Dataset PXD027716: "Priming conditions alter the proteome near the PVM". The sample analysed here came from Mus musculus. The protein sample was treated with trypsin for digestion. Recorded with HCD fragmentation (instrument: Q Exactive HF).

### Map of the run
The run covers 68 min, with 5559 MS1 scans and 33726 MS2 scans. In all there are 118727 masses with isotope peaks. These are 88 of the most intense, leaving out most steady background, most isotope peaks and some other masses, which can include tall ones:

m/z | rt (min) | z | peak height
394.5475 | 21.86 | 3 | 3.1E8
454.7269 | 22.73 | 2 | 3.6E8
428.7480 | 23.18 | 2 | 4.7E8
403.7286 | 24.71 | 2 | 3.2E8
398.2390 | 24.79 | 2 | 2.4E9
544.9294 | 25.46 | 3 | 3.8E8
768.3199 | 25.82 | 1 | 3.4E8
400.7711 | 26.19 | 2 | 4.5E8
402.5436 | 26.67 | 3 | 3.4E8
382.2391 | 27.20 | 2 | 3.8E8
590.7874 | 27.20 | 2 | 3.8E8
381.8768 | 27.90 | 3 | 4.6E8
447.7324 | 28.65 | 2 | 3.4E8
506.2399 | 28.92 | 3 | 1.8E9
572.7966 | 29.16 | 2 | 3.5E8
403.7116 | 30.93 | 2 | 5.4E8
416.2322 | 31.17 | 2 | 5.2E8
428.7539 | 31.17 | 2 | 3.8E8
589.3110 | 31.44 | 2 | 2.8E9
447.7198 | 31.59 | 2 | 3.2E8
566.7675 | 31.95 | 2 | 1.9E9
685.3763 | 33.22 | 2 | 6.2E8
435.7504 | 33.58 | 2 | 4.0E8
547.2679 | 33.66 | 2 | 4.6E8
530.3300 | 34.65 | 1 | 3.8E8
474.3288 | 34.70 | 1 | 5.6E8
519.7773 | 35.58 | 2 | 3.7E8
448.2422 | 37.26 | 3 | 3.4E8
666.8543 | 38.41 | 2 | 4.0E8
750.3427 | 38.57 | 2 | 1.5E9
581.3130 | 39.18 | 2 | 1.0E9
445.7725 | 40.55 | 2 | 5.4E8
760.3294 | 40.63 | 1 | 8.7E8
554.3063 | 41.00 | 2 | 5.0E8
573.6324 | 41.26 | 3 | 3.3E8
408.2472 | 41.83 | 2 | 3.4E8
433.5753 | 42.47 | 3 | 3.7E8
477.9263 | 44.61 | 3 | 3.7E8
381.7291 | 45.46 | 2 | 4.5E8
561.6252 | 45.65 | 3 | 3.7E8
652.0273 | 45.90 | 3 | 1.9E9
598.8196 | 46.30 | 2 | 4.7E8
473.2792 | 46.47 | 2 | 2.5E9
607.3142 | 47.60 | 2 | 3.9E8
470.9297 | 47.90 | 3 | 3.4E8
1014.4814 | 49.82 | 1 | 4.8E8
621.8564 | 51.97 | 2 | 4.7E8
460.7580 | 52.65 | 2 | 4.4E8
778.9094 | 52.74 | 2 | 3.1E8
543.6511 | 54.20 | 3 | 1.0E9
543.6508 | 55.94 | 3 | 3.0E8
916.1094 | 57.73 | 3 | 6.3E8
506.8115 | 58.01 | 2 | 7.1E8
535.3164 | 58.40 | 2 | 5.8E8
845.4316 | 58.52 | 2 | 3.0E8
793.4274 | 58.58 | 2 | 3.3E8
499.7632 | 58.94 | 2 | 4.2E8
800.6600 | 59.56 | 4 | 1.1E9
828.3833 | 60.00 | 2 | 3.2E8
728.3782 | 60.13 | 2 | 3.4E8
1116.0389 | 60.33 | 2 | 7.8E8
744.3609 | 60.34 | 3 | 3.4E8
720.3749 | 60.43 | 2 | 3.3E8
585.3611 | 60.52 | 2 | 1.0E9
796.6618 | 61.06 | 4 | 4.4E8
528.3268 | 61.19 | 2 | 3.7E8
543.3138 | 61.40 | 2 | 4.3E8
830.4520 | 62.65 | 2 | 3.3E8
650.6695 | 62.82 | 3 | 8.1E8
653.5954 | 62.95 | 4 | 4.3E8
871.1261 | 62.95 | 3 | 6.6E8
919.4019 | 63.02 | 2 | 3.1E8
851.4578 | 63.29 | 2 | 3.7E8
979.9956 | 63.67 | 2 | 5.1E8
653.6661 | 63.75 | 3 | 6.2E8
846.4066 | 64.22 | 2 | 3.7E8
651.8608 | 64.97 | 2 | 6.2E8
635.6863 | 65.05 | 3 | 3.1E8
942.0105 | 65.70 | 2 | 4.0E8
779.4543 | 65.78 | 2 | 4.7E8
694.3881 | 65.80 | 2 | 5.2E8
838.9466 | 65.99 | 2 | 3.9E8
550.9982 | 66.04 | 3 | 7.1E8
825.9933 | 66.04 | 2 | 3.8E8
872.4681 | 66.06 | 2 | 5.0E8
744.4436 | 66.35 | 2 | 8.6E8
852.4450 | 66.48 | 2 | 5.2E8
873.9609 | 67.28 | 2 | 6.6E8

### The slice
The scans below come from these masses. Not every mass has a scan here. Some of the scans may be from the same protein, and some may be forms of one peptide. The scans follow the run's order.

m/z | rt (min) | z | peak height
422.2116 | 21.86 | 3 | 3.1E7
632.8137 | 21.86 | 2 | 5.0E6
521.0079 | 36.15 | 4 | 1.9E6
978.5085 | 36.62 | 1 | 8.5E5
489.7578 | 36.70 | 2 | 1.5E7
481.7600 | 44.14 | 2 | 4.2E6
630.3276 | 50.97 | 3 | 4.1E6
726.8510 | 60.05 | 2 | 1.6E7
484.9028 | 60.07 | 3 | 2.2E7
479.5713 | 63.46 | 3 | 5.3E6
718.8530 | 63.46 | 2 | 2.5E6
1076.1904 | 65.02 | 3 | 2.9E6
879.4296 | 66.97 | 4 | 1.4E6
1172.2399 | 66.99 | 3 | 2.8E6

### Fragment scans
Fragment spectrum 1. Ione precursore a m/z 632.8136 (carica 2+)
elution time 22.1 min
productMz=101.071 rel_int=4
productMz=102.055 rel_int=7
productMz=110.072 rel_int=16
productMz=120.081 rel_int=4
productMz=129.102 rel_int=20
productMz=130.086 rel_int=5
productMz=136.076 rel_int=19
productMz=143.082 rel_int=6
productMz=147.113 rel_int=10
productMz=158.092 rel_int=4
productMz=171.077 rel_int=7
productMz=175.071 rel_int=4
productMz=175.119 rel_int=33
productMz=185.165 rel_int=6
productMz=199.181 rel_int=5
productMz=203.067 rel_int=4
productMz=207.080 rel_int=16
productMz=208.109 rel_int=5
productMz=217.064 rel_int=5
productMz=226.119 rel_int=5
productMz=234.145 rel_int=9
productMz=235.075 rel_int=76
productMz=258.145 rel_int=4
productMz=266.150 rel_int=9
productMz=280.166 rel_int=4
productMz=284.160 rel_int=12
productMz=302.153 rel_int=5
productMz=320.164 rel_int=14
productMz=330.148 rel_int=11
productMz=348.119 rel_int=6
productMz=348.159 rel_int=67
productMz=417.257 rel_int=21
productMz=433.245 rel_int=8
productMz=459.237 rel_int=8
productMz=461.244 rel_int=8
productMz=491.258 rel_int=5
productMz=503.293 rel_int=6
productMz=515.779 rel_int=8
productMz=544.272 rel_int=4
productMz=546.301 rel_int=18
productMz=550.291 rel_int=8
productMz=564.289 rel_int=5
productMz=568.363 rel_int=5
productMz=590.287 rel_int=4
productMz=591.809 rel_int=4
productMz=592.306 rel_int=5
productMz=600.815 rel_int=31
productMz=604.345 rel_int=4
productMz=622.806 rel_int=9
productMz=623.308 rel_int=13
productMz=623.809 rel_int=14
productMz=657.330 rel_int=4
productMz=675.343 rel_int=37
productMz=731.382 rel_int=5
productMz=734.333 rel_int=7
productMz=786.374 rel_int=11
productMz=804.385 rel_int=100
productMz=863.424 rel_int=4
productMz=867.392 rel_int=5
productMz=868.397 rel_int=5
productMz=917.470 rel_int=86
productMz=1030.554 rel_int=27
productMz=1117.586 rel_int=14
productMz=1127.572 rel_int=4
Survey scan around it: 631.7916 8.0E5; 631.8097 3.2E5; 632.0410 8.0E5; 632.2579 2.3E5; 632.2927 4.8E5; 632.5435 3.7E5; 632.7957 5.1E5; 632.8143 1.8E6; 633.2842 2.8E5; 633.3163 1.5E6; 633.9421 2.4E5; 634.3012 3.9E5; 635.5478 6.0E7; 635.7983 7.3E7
Suggested sequence: M[+15.9949]SLIEEEGGKR
Conf.: high, 99%
Source protein: Glycogen phosphorylase, liver form (Pygl, Q9ET01)
What each peak is: 102.06 is imm. E, 158.09 is y1-NH3, 171.08 is b2-CH4SO, 175.12 is y1, 207.08 is a2, 217.06 is b2-H2O, 235.08 is b2, 284.16 is b3-CH4SO, 320.16 is a3, 330.15 is b3-H2O, 348.16 is b3, 417.26 is y4, 433.25 is a4, 459.24 is y8^2, 461.24 is b4, 515.78 is y9^2, 546.30 is y5, 550.29 is y10-H2O^2, 590.29 is b5, 600.82 is precursor-CH4SO^2, 623.81 is precursor-H2O^2, 657.33 is y6-H2O, 675.34 is y6, 786.37 is y7-H2O, 804.39 is y7, 917.47 is y8, 1030.55 is y9, 1117.59 is y10

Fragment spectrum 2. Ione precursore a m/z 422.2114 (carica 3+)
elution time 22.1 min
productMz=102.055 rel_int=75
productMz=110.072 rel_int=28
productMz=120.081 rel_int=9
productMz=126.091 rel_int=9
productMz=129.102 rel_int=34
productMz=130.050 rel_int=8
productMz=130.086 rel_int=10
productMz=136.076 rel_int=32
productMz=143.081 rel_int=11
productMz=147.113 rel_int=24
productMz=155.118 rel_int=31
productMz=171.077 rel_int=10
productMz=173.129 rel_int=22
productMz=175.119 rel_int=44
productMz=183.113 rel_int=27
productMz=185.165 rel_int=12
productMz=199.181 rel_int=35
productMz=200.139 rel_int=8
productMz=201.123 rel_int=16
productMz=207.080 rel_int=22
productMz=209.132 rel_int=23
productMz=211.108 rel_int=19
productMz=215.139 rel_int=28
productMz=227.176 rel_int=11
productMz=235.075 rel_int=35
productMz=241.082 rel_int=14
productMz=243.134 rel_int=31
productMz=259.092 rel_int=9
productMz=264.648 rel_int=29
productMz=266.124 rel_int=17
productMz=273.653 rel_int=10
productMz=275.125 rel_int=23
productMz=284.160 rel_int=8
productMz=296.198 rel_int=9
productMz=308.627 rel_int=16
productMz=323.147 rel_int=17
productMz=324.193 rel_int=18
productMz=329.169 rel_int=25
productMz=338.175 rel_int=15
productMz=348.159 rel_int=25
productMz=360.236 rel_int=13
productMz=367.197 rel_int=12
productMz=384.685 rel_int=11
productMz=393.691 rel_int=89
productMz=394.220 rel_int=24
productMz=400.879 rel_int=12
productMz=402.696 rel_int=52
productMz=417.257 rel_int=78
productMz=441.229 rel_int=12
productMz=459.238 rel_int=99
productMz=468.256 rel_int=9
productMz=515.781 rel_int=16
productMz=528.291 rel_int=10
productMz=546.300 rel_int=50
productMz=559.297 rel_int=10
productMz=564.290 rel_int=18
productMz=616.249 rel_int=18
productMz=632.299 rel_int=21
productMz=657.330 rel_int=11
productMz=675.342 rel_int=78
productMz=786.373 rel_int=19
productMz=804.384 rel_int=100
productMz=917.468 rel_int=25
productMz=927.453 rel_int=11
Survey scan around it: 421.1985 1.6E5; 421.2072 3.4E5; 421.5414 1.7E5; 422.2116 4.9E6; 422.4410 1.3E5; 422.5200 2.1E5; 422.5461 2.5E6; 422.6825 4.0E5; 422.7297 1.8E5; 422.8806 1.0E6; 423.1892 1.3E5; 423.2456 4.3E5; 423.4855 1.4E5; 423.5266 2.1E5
The same neutral mass as scan 1, at another charge and at about the same time. Shared peaks include scan 1's y1, y4, y5, y6, y7, y8, y8^2 and y9^2.
Suggested sequence: M[+15.9949]SLIEEEGGKR
Conf.: high, 99%
Source protein: Glycogen phosphorylase, liver form (Pygl, Q9ET01)
What each peak is: 102.06 is imm. E, 171.08 is b2-CH4SO, 173.13 is int. SL-CO, 175.12 is y1, 183.11 is int. SL-H2O, 199.18 is int. LI-CO, 201.12 is int. SL, 207.08 is a2, 209.13 is y4^2, 215.14 is int. IE-CO, 227.18 is int. LI, 235.08 is b2, 241.08 is int. EE-H2O, 243.13 is int. IE, 259.09 is int. EE, 264.65 is y5-H2O^2, 273.65 is y5^2, 284.16 is b3-CH4SO, 329.17 is y6-H2O^2, 338.18 is y6^2, 348.16 is b3, 360.24 is y3, 393.69 is y7-H2O^2, 400.88 is precursor-CH4SO^3, 402.70 is y7^2, 417.26 is y4, 459.24 is y8^2, 515.78 is y9^2, 528.29 is y5-H2O, 546.30 is y5, 559.30 is y10^2, 657.33 is y6-H2O, 675.34 is y6, 786.37 is y7-H2O, 804.38 is y7, 917.47 is y8

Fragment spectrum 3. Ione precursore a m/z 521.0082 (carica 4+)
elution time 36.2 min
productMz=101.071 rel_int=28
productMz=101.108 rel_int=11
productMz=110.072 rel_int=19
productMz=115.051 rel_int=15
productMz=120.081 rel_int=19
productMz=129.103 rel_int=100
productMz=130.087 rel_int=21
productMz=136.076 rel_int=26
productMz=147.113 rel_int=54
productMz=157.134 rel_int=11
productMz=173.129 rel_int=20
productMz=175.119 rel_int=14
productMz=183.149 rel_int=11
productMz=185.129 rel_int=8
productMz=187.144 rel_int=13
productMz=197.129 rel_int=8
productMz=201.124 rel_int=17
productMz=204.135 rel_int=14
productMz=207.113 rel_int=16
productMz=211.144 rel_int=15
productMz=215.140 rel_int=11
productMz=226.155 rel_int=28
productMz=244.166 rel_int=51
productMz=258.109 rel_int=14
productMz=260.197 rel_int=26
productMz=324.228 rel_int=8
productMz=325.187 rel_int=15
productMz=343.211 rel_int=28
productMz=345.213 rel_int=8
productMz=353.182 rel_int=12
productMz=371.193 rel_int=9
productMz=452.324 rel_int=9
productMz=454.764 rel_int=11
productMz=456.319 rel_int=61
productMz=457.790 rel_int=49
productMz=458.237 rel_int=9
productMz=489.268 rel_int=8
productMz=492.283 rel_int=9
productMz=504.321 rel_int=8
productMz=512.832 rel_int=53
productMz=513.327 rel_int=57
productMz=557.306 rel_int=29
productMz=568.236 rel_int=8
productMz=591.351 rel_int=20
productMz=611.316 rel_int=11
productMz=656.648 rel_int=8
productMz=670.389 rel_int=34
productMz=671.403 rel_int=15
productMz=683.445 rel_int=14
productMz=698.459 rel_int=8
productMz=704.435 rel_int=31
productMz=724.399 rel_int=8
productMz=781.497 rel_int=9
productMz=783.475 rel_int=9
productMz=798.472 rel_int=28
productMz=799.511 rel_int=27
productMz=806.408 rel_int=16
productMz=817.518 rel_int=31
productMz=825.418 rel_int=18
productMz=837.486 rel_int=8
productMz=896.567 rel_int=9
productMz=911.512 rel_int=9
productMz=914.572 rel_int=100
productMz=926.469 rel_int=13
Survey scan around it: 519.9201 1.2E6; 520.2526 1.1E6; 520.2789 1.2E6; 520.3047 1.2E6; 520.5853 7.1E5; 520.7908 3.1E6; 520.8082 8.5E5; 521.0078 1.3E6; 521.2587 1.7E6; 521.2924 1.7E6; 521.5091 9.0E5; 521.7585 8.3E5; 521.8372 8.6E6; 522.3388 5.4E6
Suggested sequence: unassigned

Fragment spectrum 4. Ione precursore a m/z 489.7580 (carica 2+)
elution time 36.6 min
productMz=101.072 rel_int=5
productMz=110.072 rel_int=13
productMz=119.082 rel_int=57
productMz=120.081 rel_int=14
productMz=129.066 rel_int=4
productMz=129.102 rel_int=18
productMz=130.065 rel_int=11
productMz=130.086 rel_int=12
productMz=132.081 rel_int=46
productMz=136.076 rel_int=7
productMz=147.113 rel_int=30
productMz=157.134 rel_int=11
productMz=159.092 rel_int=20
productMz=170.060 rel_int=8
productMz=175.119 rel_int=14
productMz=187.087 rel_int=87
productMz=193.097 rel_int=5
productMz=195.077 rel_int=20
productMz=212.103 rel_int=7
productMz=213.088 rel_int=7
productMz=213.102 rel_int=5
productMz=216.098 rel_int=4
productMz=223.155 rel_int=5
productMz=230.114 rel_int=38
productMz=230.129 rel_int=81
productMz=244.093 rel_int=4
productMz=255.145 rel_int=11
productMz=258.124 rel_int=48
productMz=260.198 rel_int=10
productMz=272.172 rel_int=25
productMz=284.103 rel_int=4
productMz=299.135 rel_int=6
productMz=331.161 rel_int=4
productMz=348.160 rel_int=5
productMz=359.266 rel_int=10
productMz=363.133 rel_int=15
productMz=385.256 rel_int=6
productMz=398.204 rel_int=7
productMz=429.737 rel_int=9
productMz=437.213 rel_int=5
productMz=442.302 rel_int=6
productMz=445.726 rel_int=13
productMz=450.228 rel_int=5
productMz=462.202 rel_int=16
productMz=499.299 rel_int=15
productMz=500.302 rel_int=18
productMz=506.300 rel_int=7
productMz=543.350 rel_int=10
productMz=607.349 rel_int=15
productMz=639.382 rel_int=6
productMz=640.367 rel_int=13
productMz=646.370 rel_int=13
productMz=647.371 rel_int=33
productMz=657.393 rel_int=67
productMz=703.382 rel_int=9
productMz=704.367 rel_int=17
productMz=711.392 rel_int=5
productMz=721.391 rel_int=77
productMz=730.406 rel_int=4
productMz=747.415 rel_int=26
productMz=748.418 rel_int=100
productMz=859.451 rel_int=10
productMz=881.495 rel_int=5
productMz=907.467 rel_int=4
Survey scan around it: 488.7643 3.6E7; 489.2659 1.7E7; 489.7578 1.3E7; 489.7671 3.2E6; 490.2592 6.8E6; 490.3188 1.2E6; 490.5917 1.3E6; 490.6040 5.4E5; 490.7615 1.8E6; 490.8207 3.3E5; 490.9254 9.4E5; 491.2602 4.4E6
Suggested sequence: AWNTM[+15.9949]VLK
Conf.: high, 99%
Source protein: Glycogen phosphorylase, liver form (Pygl, Q9ET01)
What each peak is: 129.10 is y1-H2O, 130.09 is y1-NH3, 147.11 is y1, 159.09 is imm. W, 230.13 is a2, 258.12 is b2, 260.20 is y2, 348.16 is int. TM[+15.9949]V, 359.27 is y3, 363.13 is int. NTM[+15.9949], 442.30 is y4-CH4SO, 445.73 is y7-NH3^2, 462.20 is int. NTM[+15.9949]V, 506.30 is y4, 543.35 is y5-CH4SO, 607.35 is y5, 657.39 is y6-CH4SO, 703.38 is y6-H2O, 704.37 is y6-NH3, 721.39 is y6, 907.47 is y7
Probably co-isolated: TQTFNLPR/2 at m/z 488.76, with 175.12 is y1, 230.11 is b2, 272.17 is y2, 331.16 is b3, 385.26 is y3, 499.30 is y4, 646.37 is y5, 747.42 is y6

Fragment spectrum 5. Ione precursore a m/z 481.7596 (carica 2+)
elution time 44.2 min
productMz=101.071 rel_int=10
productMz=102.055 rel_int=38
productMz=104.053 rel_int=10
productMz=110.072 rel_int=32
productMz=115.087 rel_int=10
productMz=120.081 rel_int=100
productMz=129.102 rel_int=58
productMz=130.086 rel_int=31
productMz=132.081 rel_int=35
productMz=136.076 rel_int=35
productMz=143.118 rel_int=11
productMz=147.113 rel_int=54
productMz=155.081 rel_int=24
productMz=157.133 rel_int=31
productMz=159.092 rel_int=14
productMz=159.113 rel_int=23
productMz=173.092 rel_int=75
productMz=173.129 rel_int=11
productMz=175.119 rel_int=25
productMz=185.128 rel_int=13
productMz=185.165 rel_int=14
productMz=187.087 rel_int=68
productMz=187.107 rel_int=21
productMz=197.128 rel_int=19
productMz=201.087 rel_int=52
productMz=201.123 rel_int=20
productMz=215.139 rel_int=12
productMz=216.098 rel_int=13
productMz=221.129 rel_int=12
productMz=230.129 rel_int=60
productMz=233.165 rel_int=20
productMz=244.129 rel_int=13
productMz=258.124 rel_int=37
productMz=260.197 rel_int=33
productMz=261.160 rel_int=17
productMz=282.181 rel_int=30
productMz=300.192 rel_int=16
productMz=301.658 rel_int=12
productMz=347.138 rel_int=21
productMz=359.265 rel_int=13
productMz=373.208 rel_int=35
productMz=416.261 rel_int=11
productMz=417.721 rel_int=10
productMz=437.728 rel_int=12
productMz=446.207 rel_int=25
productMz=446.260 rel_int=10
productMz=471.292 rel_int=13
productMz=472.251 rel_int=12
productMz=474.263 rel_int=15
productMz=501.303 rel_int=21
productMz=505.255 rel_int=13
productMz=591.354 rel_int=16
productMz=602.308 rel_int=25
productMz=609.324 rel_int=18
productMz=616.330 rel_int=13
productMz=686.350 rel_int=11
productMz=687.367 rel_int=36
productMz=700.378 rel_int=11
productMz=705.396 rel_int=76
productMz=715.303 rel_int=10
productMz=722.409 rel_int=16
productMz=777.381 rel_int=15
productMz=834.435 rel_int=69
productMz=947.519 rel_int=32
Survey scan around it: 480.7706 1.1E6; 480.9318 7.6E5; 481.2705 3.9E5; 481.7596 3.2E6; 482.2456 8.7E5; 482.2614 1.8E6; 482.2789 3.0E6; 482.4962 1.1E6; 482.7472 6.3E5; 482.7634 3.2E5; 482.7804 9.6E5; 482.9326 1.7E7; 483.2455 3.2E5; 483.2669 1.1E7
Compared with scan 4, this peptide measures about 16.00 Da lighter. Recurring here: that scan's b2, y1, y2 and y3. Shifted by that mass: that scan's y5 to 591.35, y6 to 705.40.
Suggested sequence: AWNTMVLK
Conf.: high, 99%
Source protein: Glycogen phosphorylase, liver form (Pygl, Q9ET01)
What each peak is: 104.05 is imm. M, 129.10 is y1-H2O, 130.09 is y1-NH3, 147.11 is y1, 159.09 is imm. W, 230.13 is a2, 258.12 is b2, 260.20 is y2, 347.14 is int. NTM, 359.27 is y3, 437.73 is y7-NH3^2, 446.21 is int. NTMV, 591.35 is y5, 705.40 is y6

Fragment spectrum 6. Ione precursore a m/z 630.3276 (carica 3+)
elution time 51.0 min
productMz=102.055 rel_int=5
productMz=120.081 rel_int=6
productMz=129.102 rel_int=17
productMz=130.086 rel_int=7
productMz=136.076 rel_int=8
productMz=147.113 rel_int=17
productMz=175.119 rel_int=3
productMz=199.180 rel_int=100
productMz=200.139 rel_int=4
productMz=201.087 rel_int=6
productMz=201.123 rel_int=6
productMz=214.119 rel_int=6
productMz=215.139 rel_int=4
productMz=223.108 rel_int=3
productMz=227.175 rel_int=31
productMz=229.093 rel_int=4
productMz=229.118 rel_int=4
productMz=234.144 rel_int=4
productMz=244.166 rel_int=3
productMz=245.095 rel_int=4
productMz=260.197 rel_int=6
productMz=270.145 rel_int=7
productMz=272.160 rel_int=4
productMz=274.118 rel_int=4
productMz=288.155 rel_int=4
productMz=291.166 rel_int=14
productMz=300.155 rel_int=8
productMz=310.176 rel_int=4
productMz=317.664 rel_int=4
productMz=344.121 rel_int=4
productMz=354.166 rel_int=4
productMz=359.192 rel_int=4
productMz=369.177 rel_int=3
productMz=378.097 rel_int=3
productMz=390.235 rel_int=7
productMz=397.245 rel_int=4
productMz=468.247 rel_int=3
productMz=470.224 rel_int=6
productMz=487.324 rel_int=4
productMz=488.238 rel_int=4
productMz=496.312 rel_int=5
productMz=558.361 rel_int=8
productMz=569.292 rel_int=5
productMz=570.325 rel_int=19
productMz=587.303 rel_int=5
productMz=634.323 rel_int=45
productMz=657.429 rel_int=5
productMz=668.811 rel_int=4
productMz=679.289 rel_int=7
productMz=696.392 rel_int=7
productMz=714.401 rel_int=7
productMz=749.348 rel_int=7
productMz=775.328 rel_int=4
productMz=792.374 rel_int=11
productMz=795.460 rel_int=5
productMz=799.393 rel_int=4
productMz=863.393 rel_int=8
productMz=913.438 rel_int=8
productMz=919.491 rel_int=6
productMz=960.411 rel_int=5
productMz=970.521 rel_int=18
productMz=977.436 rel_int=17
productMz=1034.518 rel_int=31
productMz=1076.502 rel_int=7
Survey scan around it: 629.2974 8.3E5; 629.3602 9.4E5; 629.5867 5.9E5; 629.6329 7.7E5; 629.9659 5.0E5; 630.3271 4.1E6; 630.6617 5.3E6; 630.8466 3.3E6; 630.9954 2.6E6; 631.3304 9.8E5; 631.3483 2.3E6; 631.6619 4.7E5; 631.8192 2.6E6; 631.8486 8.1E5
Suggested sequence: LITSVAEVVNNDPM[+15.9949]VGSK
Conf.: high, 99%
Source protein: Glycogen phosphorylase, liver form (Pygl, Q9ET01)
What each peak is: 102.06 is imm. E, 129.10 is y1-H2O, 130.09 is y1-NH3, 147.11 is y1, 199.18 is a2, 201.09 is int. AE, 201.12 is int. EV-CO, 214.12 is int. VN, 215.14 is int. IT, 227.18 is b2, 229.09 is int. NN, 229.12 is int. EV, 234.14 is y2, 245.10 is int. PM[+15.9949], 270.15 is int. TSV-H2O, 288.16 is int. TSV, 291.17 is y3, 300.16 is int. VAE, 317.66 is y6^2, 344.12 is int. NND, 359.19 is int. TSVA, 390.24 is y4, 397.25 is b4-H2O, 496.31 is b5-H2O, 570.33 is y6-CH4SO, 634.32 is y6, 696.39 is b7-H2O, 714.40 is b7, 749.35 is y7, 795.46 is b8-H2O, 799.39 is y8-CH4SO, 863.39 is y8, 913.44 is y9-CH4SO, 960.41 is y9-NH3, 977.44 is y9, 1076.50 is y10
Probably co-isolated: LIDDM[+15.9949]VAQVLK/2 at m/z 630.85, with 260.20 is y2, 487.32 is y4, 558.36 is y5, 657.43 is y6, 919.49 is y8, 1034.52 is y9

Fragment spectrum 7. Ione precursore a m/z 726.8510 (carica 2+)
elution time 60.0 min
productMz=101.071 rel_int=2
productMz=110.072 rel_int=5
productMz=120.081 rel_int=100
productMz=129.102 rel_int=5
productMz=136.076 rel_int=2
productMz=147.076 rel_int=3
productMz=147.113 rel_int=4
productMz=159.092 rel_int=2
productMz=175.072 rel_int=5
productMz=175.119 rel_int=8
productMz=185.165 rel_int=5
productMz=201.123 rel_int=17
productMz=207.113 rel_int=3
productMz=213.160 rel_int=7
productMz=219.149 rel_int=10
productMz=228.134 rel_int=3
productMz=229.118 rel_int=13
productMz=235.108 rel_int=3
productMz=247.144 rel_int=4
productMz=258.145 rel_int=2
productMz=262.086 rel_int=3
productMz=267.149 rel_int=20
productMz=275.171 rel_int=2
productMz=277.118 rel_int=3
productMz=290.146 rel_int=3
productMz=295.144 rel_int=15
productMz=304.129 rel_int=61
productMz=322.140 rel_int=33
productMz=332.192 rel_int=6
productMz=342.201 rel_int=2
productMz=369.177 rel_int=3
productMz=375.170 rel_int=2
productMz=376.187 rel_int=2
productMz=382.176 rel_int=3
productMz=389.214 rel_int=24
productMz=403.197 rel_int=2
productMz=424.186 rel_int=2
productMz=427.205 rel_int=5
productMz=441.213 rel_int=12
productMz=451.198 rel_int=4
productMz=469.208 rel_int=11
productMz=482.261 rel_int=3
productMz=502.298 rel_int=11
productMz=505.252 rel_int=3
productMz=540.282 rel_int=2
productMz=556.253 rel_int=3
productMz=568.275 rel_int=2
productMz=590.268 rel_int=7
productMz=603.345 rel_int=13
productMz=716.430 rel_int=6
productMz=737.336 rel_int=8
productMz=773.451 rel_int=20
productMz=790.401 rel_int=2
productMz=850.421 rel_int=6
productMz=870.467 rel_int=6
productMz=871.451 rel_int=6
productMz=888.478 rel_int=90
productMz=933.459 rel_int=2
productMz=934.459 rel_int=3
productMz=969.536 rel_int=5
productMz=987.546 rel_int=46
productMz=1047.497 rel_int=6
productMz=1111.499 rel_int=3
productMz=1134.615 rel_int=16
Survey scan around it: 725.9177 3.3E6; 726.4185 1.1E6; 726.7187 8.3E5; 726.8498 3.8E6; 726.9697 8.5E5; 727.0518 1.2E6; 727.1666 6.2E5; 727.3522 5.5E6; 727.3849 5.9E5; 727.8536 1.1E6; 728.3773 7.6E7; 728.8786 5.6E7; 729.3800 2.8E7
Suggested sequence: DIINM[+15.9949]LFYHDR
Conf.: high, 99%
Source protein: Glycogen phosphorylase, liver form (Pygl, Q9ET01)
What each peak is: 110.07 is imm. H, 120.08 is imm. F, 136.08 is imm. Y, 175.12 is y1, 201.12 is a2, 229.12 is b2, 290.15 is y2, 342.20 is b3, 375.17 is int. INM[+15.9949], 427.21 is y3, 556.25 is y8^2, 590.27 is y4, 737.34 is y5, 850.42 is y6, 933.46 is y7-CH4SO, 1047.50 is y8-CH4SO, 1111.50 is y8

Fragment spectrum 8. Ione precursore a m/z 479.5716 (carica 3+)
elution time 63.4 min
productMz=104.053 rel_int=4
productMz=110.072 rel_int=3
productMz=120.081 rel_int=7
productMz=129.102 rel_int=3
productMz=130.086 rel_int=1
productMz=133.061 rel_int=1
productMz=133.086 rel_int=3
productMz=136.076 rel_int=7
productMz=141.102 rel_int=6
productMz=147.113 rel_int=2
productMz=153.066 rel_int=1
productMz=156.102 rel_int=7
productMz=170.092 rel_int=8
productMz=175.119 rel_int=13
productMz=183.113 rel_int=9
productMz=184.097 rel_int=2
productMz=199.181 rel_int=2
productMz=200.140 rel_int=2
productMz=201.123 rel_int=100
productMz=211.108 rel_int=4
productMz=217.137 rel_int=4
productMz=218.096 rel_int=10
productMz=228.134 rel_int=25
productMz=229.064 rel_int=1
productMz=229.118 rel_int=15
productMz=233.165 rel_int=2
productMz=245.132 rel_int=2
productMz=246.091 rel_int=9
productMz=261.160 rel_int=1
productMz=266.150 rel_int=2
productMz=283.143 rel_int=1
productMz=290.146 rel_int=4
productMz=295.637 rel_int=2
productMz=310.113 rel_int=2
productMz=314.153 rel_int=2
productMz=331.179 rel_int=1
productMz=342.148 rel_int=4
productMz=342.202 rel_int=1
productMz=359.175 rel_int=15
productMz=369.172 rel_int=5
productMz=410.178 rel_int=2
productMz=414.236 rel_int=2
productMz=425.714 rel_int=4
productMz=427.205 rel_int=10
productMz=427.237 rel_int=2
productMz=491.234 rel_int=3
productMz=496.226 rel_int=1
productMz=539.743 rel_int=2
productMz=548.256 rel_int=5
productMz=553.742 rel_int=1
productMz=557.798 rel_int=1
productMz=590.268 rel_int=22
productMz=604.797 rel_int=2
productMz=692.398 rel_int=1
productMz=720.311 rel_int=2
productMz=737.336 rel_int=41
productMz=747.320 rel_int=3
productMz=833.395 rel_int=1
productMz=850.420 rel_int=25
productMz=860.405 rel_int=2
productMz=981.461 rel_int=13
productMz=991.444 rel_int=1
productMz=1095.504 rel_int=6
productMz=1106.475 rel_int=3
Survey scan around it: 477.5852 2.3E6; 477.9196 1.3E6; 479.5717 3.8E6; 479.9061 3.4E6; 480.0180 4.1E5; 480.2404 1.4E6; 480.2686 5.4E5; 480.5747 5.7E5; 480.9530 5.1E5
Compared with scan 7, the neutral mass is about 15.99 Da lighter. Shared peaks include that scan's b2, b3, y1, y2, y3, y4, y5 and y6. Shifted by that mass, divided by the ion's charge: scan 7's y8 to 1095.50, y8^2 to 548.26.
Suggested sequence: DIINMLFYHDR
Conf.: high, 99%
Source protein: Glycogen phosphorylase, liver form (Pygl, Q9ET01)
What each peak is: 104.05 is imm. M, 110.07 is imm. H, 120.08 is imm. F, 136.08 is imm. Y, 175.12 is y1, 200.14 is int. IN-CO, 201.12 is a2, 211.11 is b2-H2O, 217.14 is int. ML-CO, 218.10 is int. NM-CO, 228.13 is int. IN, 229.12 is b2, 233.17 is int. LF-CO, 245.13 is int. ML, 246.09 is int. NM, 261.16 is int. LF, 290.15 is y2, 295.64 is y4^2, 342.20 is b3, 359.18 is int. INM, 369.17 is y5^2, 410.18 is y3-NH3, 425.71 is y6^2, 427.21 is y3, 491.23 is y7^2, 539.74 is y8-NH3^2, 548.26 is y8^2, 590.27 is y4, 604.80 is y9^2, 720.31 is y5-NH3, 737.34 is y5, 833.40 is y6-NH3, 850.42 is y6, 981.46 is y7, 1095.50 is y8

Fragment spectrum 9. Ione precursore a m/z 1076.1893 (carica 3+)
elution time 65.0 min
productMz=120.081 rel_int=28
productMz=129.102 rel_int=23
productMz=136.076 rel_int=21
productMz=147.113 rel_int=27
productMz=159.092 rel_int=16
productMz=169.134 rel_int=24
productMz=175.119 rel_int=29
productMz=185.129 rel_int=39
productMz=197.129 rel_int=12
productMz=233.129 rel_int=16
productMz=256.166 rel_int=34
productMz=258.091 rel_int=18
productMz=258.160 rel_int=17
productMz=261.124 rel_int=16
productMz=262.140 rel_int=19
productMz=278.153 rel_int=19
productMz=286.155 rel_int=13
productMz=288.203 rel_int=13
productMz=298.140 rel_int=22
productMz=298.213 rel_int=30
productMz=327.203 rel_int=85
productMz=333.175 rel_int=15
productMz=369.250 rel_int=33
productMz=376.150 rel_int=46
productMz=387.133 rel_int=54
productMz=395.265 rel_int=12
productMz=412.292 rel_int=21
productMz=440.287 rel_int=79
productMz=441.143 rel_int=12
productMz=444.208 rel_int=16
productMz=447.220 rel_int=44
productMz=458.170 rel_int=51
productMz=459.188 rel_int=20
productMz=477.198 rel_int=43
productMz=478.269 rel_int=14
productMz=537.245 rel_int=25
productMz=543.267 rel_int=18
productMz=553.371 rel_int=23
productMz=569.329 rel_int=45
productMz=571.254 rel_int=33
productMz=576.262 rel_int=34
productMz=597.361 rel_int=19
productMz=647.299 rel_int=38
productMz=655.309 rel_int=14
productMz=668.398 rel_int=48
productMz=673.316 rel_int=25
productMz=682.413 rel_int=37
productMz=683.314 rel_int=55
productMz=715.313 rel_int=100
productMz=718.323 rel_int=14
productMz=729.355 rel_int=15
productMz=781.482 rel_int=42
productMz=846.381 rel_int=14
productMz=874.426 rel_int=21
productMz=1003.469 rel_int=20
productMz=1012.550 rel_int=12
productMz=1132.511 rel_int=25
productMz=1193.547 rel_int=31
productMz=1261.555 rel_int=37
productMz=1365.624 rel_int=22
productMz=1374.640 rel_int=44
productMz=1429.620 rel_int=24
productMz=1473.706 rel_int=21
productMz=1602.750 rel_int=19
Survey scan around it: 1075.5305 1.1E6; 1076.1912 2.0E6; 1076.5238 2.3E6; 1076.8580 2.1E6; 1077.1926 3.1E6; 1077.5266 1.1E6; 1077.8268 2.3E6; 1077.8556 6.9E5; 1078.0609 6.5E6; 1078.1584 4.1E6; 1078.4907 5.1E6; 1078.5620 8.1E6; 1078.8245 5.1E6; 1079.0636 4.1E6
Suggested sequence: WVDTQVVLALPYDTPVPGYM[+15.9949]NNTVNTM[+15.9949]R
Conf.: low, 60%
Source protein: Glycogen phosphorylase, liver form (Pygl, Q9ET01), if the peptide is right
What each peak is: 136.08 is imm. Y, 159.09 is imm. W, 175.12 is y1, 258.16 is a2, 286.16 is b2, 537.25 is y4, 683.31 is y12-CH4SO^2, 715.31 is y12^2, 729.36 is b6, 1012.55 is b9, 1365.62 is y12-CH4SO, 1429.62 is y12

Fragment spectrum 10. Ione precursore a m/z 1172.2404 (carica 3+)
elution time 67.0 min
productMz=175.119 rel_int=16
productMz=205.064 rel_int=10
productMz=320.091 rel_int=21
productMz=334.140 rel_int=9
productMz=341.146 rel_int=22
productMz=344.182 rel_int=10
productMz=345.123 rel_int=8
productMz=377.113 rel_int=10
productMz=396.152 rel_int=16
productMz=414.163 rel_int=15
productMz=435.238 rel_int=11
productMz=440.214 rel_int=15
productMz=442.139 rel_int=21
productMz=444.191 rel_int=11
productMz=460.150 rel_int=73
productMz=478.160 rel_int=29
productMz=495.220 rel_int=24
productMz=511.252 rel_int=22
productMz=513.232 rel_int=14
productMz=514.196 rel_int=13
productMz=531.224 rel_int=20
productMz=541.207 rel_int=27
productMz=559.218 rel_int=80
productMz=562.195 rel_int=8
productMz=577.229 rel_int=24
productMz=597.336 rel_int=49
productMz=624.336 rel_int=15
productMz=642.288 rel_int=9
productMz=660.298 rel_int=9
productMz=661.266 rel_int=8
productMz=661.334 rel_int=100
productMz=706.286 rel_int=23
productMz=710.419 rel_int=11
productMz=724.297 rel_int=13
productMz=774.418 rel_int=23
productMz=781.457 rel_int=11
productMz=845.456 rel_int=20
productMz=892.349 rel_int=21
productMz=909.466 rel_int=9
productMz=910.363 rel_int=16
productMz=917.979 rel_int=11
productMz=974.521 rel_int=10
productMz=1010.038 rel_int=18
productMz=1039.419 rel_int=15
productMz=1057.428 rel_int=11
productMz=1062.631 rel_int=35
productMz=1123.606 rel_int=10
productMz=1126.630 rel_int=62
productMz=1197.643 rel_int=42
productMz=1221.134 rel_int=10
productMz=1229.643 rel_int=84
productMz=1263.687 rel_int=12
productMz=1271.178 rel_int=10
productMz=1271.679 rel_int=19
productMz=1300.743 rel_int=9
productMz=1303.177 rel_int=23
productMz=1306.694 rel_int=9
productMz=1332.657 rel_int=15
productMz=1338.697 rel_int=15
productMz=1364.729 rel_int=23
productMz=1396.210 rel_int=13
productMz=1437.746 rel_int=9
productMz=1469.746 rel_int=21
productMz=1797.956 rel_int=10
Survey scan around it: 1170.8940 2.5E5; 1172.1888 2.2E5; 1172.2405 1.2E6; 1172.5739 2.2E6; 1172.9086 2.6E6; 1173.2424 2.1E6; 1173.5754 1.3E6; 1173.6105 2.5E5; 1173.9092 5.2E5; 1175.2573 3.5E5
Suggested sequence: DGM[+15.9949]GTVFDAFPDQVAIQLNDTHPALAIPELM[+15.9949]R
Conf.: high, 99%
Source protein: Glycogen phosphorylase, liver form (Pygl, Q9ET01)
What each peak is: 175.12 is y1, 205.06 is int. GM[+15.9949], 320.09 is b3, 334.14 is int. FDA, 341.15 is int. PDQ, 377.11 is b4, 414.16 is b5-CH4SO, 435.24 is y3, 440.21 is int. PDQV, 460.15 is b5-H2O, 478.16 is b5, 511.25 is int. PDQVA, 513.23 is b6-CH4SO, 559.22 is b6-H2O, 577.23 is b6, 597.34 is y5-CH4SO, 624.34 is int. PDQVAI, 660.30 is b7-CH4SO, 661.33 is y5, 706.29 is b7-H2O, 710.42 is y6-CH4SO, 724.30 is b7, 774.42 is y6, 781.46 is y7-CH4SO, 845.46 is y7, 892.35 is b9-H2O, 909.47 is y16-NH3^2, 910.36 is b9, 917.98 is y16^2, 974.52 is y17^2, 1010.04 is y18^2, 1039.42 is b10-H2O, 1057.43 is b10, 1062.63 is y10-CH4SO, 1123.61 is y20^2, 1126.63 is y10, 1197.64 is y22-CH4SO^2, 1221.13 is y22-NH3^2, 1229.64 is y22^2, 1263.69 is y11, 1271.18 is y23-CH4SO^2, 1271.68 is y23-CH4SO^2 iso1, 1300.74 is y12-CH4SO, 1303.18 is y23^2, 1306.69 is y24-CH4SO^2, 1338.70 is y24^2, 1364.73 is y12, 1396.21 is y25^2, 1437.75 is y26-CH4SO^2, 1469.75 is y26^2

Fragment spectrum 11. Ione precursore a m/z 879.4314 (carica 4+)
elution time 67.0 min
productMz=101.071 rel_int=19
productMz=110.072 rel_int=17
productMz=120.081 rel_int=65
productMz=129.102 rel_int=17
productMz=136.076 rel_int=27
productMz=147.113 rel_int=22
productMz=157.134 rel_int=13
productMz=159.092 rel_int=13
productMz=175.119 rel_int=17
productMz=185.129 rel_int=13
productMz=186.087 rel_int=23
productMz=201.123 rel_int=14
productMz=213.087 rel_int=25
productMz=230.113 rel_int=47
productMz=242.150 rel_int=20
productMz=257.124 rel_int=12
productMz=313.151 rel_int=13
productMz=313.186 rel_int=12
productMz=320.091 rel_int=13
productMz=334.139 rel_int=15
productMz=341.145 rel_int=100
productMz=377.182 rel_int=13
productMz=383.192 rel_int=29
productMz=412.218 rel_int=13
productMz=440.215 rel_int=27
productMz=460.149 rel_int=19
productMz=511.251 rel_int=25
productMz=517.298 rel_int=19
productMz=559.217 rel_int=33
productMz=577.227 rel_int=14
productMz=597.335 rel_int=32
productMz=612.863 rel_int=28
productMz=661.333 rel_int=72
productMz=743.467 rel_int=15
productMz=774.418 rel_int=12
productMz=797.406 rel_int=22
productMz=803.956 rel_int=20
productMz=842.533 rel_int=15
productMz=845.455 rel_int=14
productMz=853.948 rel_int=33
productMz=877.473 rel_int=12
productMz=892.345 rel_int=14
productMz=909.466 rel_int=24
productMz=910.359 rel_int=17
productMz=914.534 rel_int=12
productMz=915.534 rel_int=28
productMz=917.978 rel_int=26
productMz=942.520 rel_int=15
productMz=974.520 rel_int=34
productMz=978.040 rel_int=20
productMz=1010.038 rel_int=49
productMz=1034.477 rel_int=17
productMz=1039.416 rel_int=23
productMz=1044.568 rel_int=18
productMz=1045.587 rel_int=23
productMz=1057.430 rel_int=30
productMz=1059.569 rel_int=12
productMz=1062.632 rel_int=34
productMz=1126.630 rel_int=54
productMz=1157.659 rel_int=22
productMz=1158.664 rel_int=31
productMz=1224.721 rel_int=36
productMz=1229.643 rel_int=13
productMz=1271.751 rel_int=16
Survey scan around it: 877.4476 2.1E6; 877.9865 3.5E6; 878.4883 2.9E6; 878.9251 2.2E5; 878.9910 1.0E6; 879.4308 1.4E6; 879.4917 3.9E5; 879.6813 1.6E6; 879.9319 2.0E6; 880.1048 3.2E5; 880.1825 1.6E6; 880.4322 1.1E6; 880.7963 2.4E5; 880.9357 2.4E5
Same neutral mass as scan 10, at another charge and at about the same time. The peaks in common include that scan's y5, y6, y7, y10, y16^2, y17^2, y18^2 and y22^2.
Suggested sequence: DGM[+15.9949]GTVFDAFPDQVAIQLNDTHPALAIPELM[+15.9949]R
Conf.: fairly high, 90%
Source protein: Glycogen phosphorylase, liver form (Pygl, Q9ET01)
What each peak is: 101.07 is imm. Q, 110.07 is imm. H, 120.08 is imm. F, 157.13 is int. AI-CO, 175.12 is y1, 185.13 is int. AI, 201.12 is int. TV, 213.09 is int. PD, 242.15 is int. IQ, 313.19 is int. AIQ, 320.09 is b3, 334.14 is int. FDA, 341.15 is int. PDQ, 440.22 is int. PDQV, 460.15 is b5-H2O, 511.25 is int. PDQVA, 559.22 is b6-H2O, 577.23 is b6, 597.34 is y5-CH4SO, 661.33 is y5, 774.42 is y6, 797.41 is y14^2, 845.46 is y7, 853.95 is y15^2, 892.35 is b9-H2O, 909.47 is y16-NH3^2, 910.36 is b9, 917.98 is y16^2, 942.52 is y17-CH4SO^2, 974.52 is y17^2, 978.04 is y18-CH4SO^2, 1010.04 is y18^2, 1039.42 is b10-H2O, 1057.43 is b10, 1059.57 is y19^2, 1062.63 is y10-CH4SO, 1126.63 is y10, 1229.64 is y22^2

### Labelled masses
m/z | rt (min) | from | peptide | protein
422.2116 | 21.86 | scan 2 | M[+15.9949]SLIEEEGGKR | Pygl
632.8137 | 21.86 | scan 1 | M[+15.9949]SLIEEEGGKR | Pygl
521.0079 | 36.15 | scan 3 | unknown | -
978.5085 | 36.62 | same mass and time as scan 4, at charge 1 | AWNTM[+15.9949]VLK | Pygl
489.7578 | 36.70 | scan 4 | AWNTM[+15.9949]VLK | Pygl
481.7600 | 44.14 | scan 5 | AWNTMVLK | Pygl
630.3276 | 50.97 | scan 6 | LITSVAEVVNNDPM[+15.9949]VGSK | Pygl
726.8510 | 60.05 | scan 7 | DIINM[+15.9949]LFYHDR | Pygl
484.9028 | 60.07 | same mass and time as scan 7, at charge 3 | DIINM[+15.9949]LFYHDR | Pygl
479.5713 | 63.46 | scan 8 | DIINMLFYHDR | Pygl
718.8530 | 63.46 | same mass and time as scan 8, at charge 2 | DIINMLFYHDR | Pygl
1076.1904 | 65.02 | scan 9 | WVDTQVVLALPYDTPVPGYM[+15.9949]NNTVNTM[+15.9949]R (uncertain) | Pygl, if the peptide is right
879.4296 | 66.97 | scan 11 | DGM[+15.9949]GTVFDAFPDQVAIQLNDTHPALAIPELM[+15.9949]R | Pygl
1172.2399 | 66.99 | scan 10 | DGM[+15.9949]GTVFDAFPDQVAIQLNDTHPALAIPELM[+15.9949]R | Pygl

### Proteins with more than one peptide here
- Scans 1, 2, 4, 5, 6, 7, 8, 10 and 11: 5 peptides of Glycogen phosphorylase, liver form (Pygl, Q9ET01). These scans cover residues 321-352, 429-439, 623-640, 761-771 and 797-804 of its 850 residues. Scan 9 may belong here too.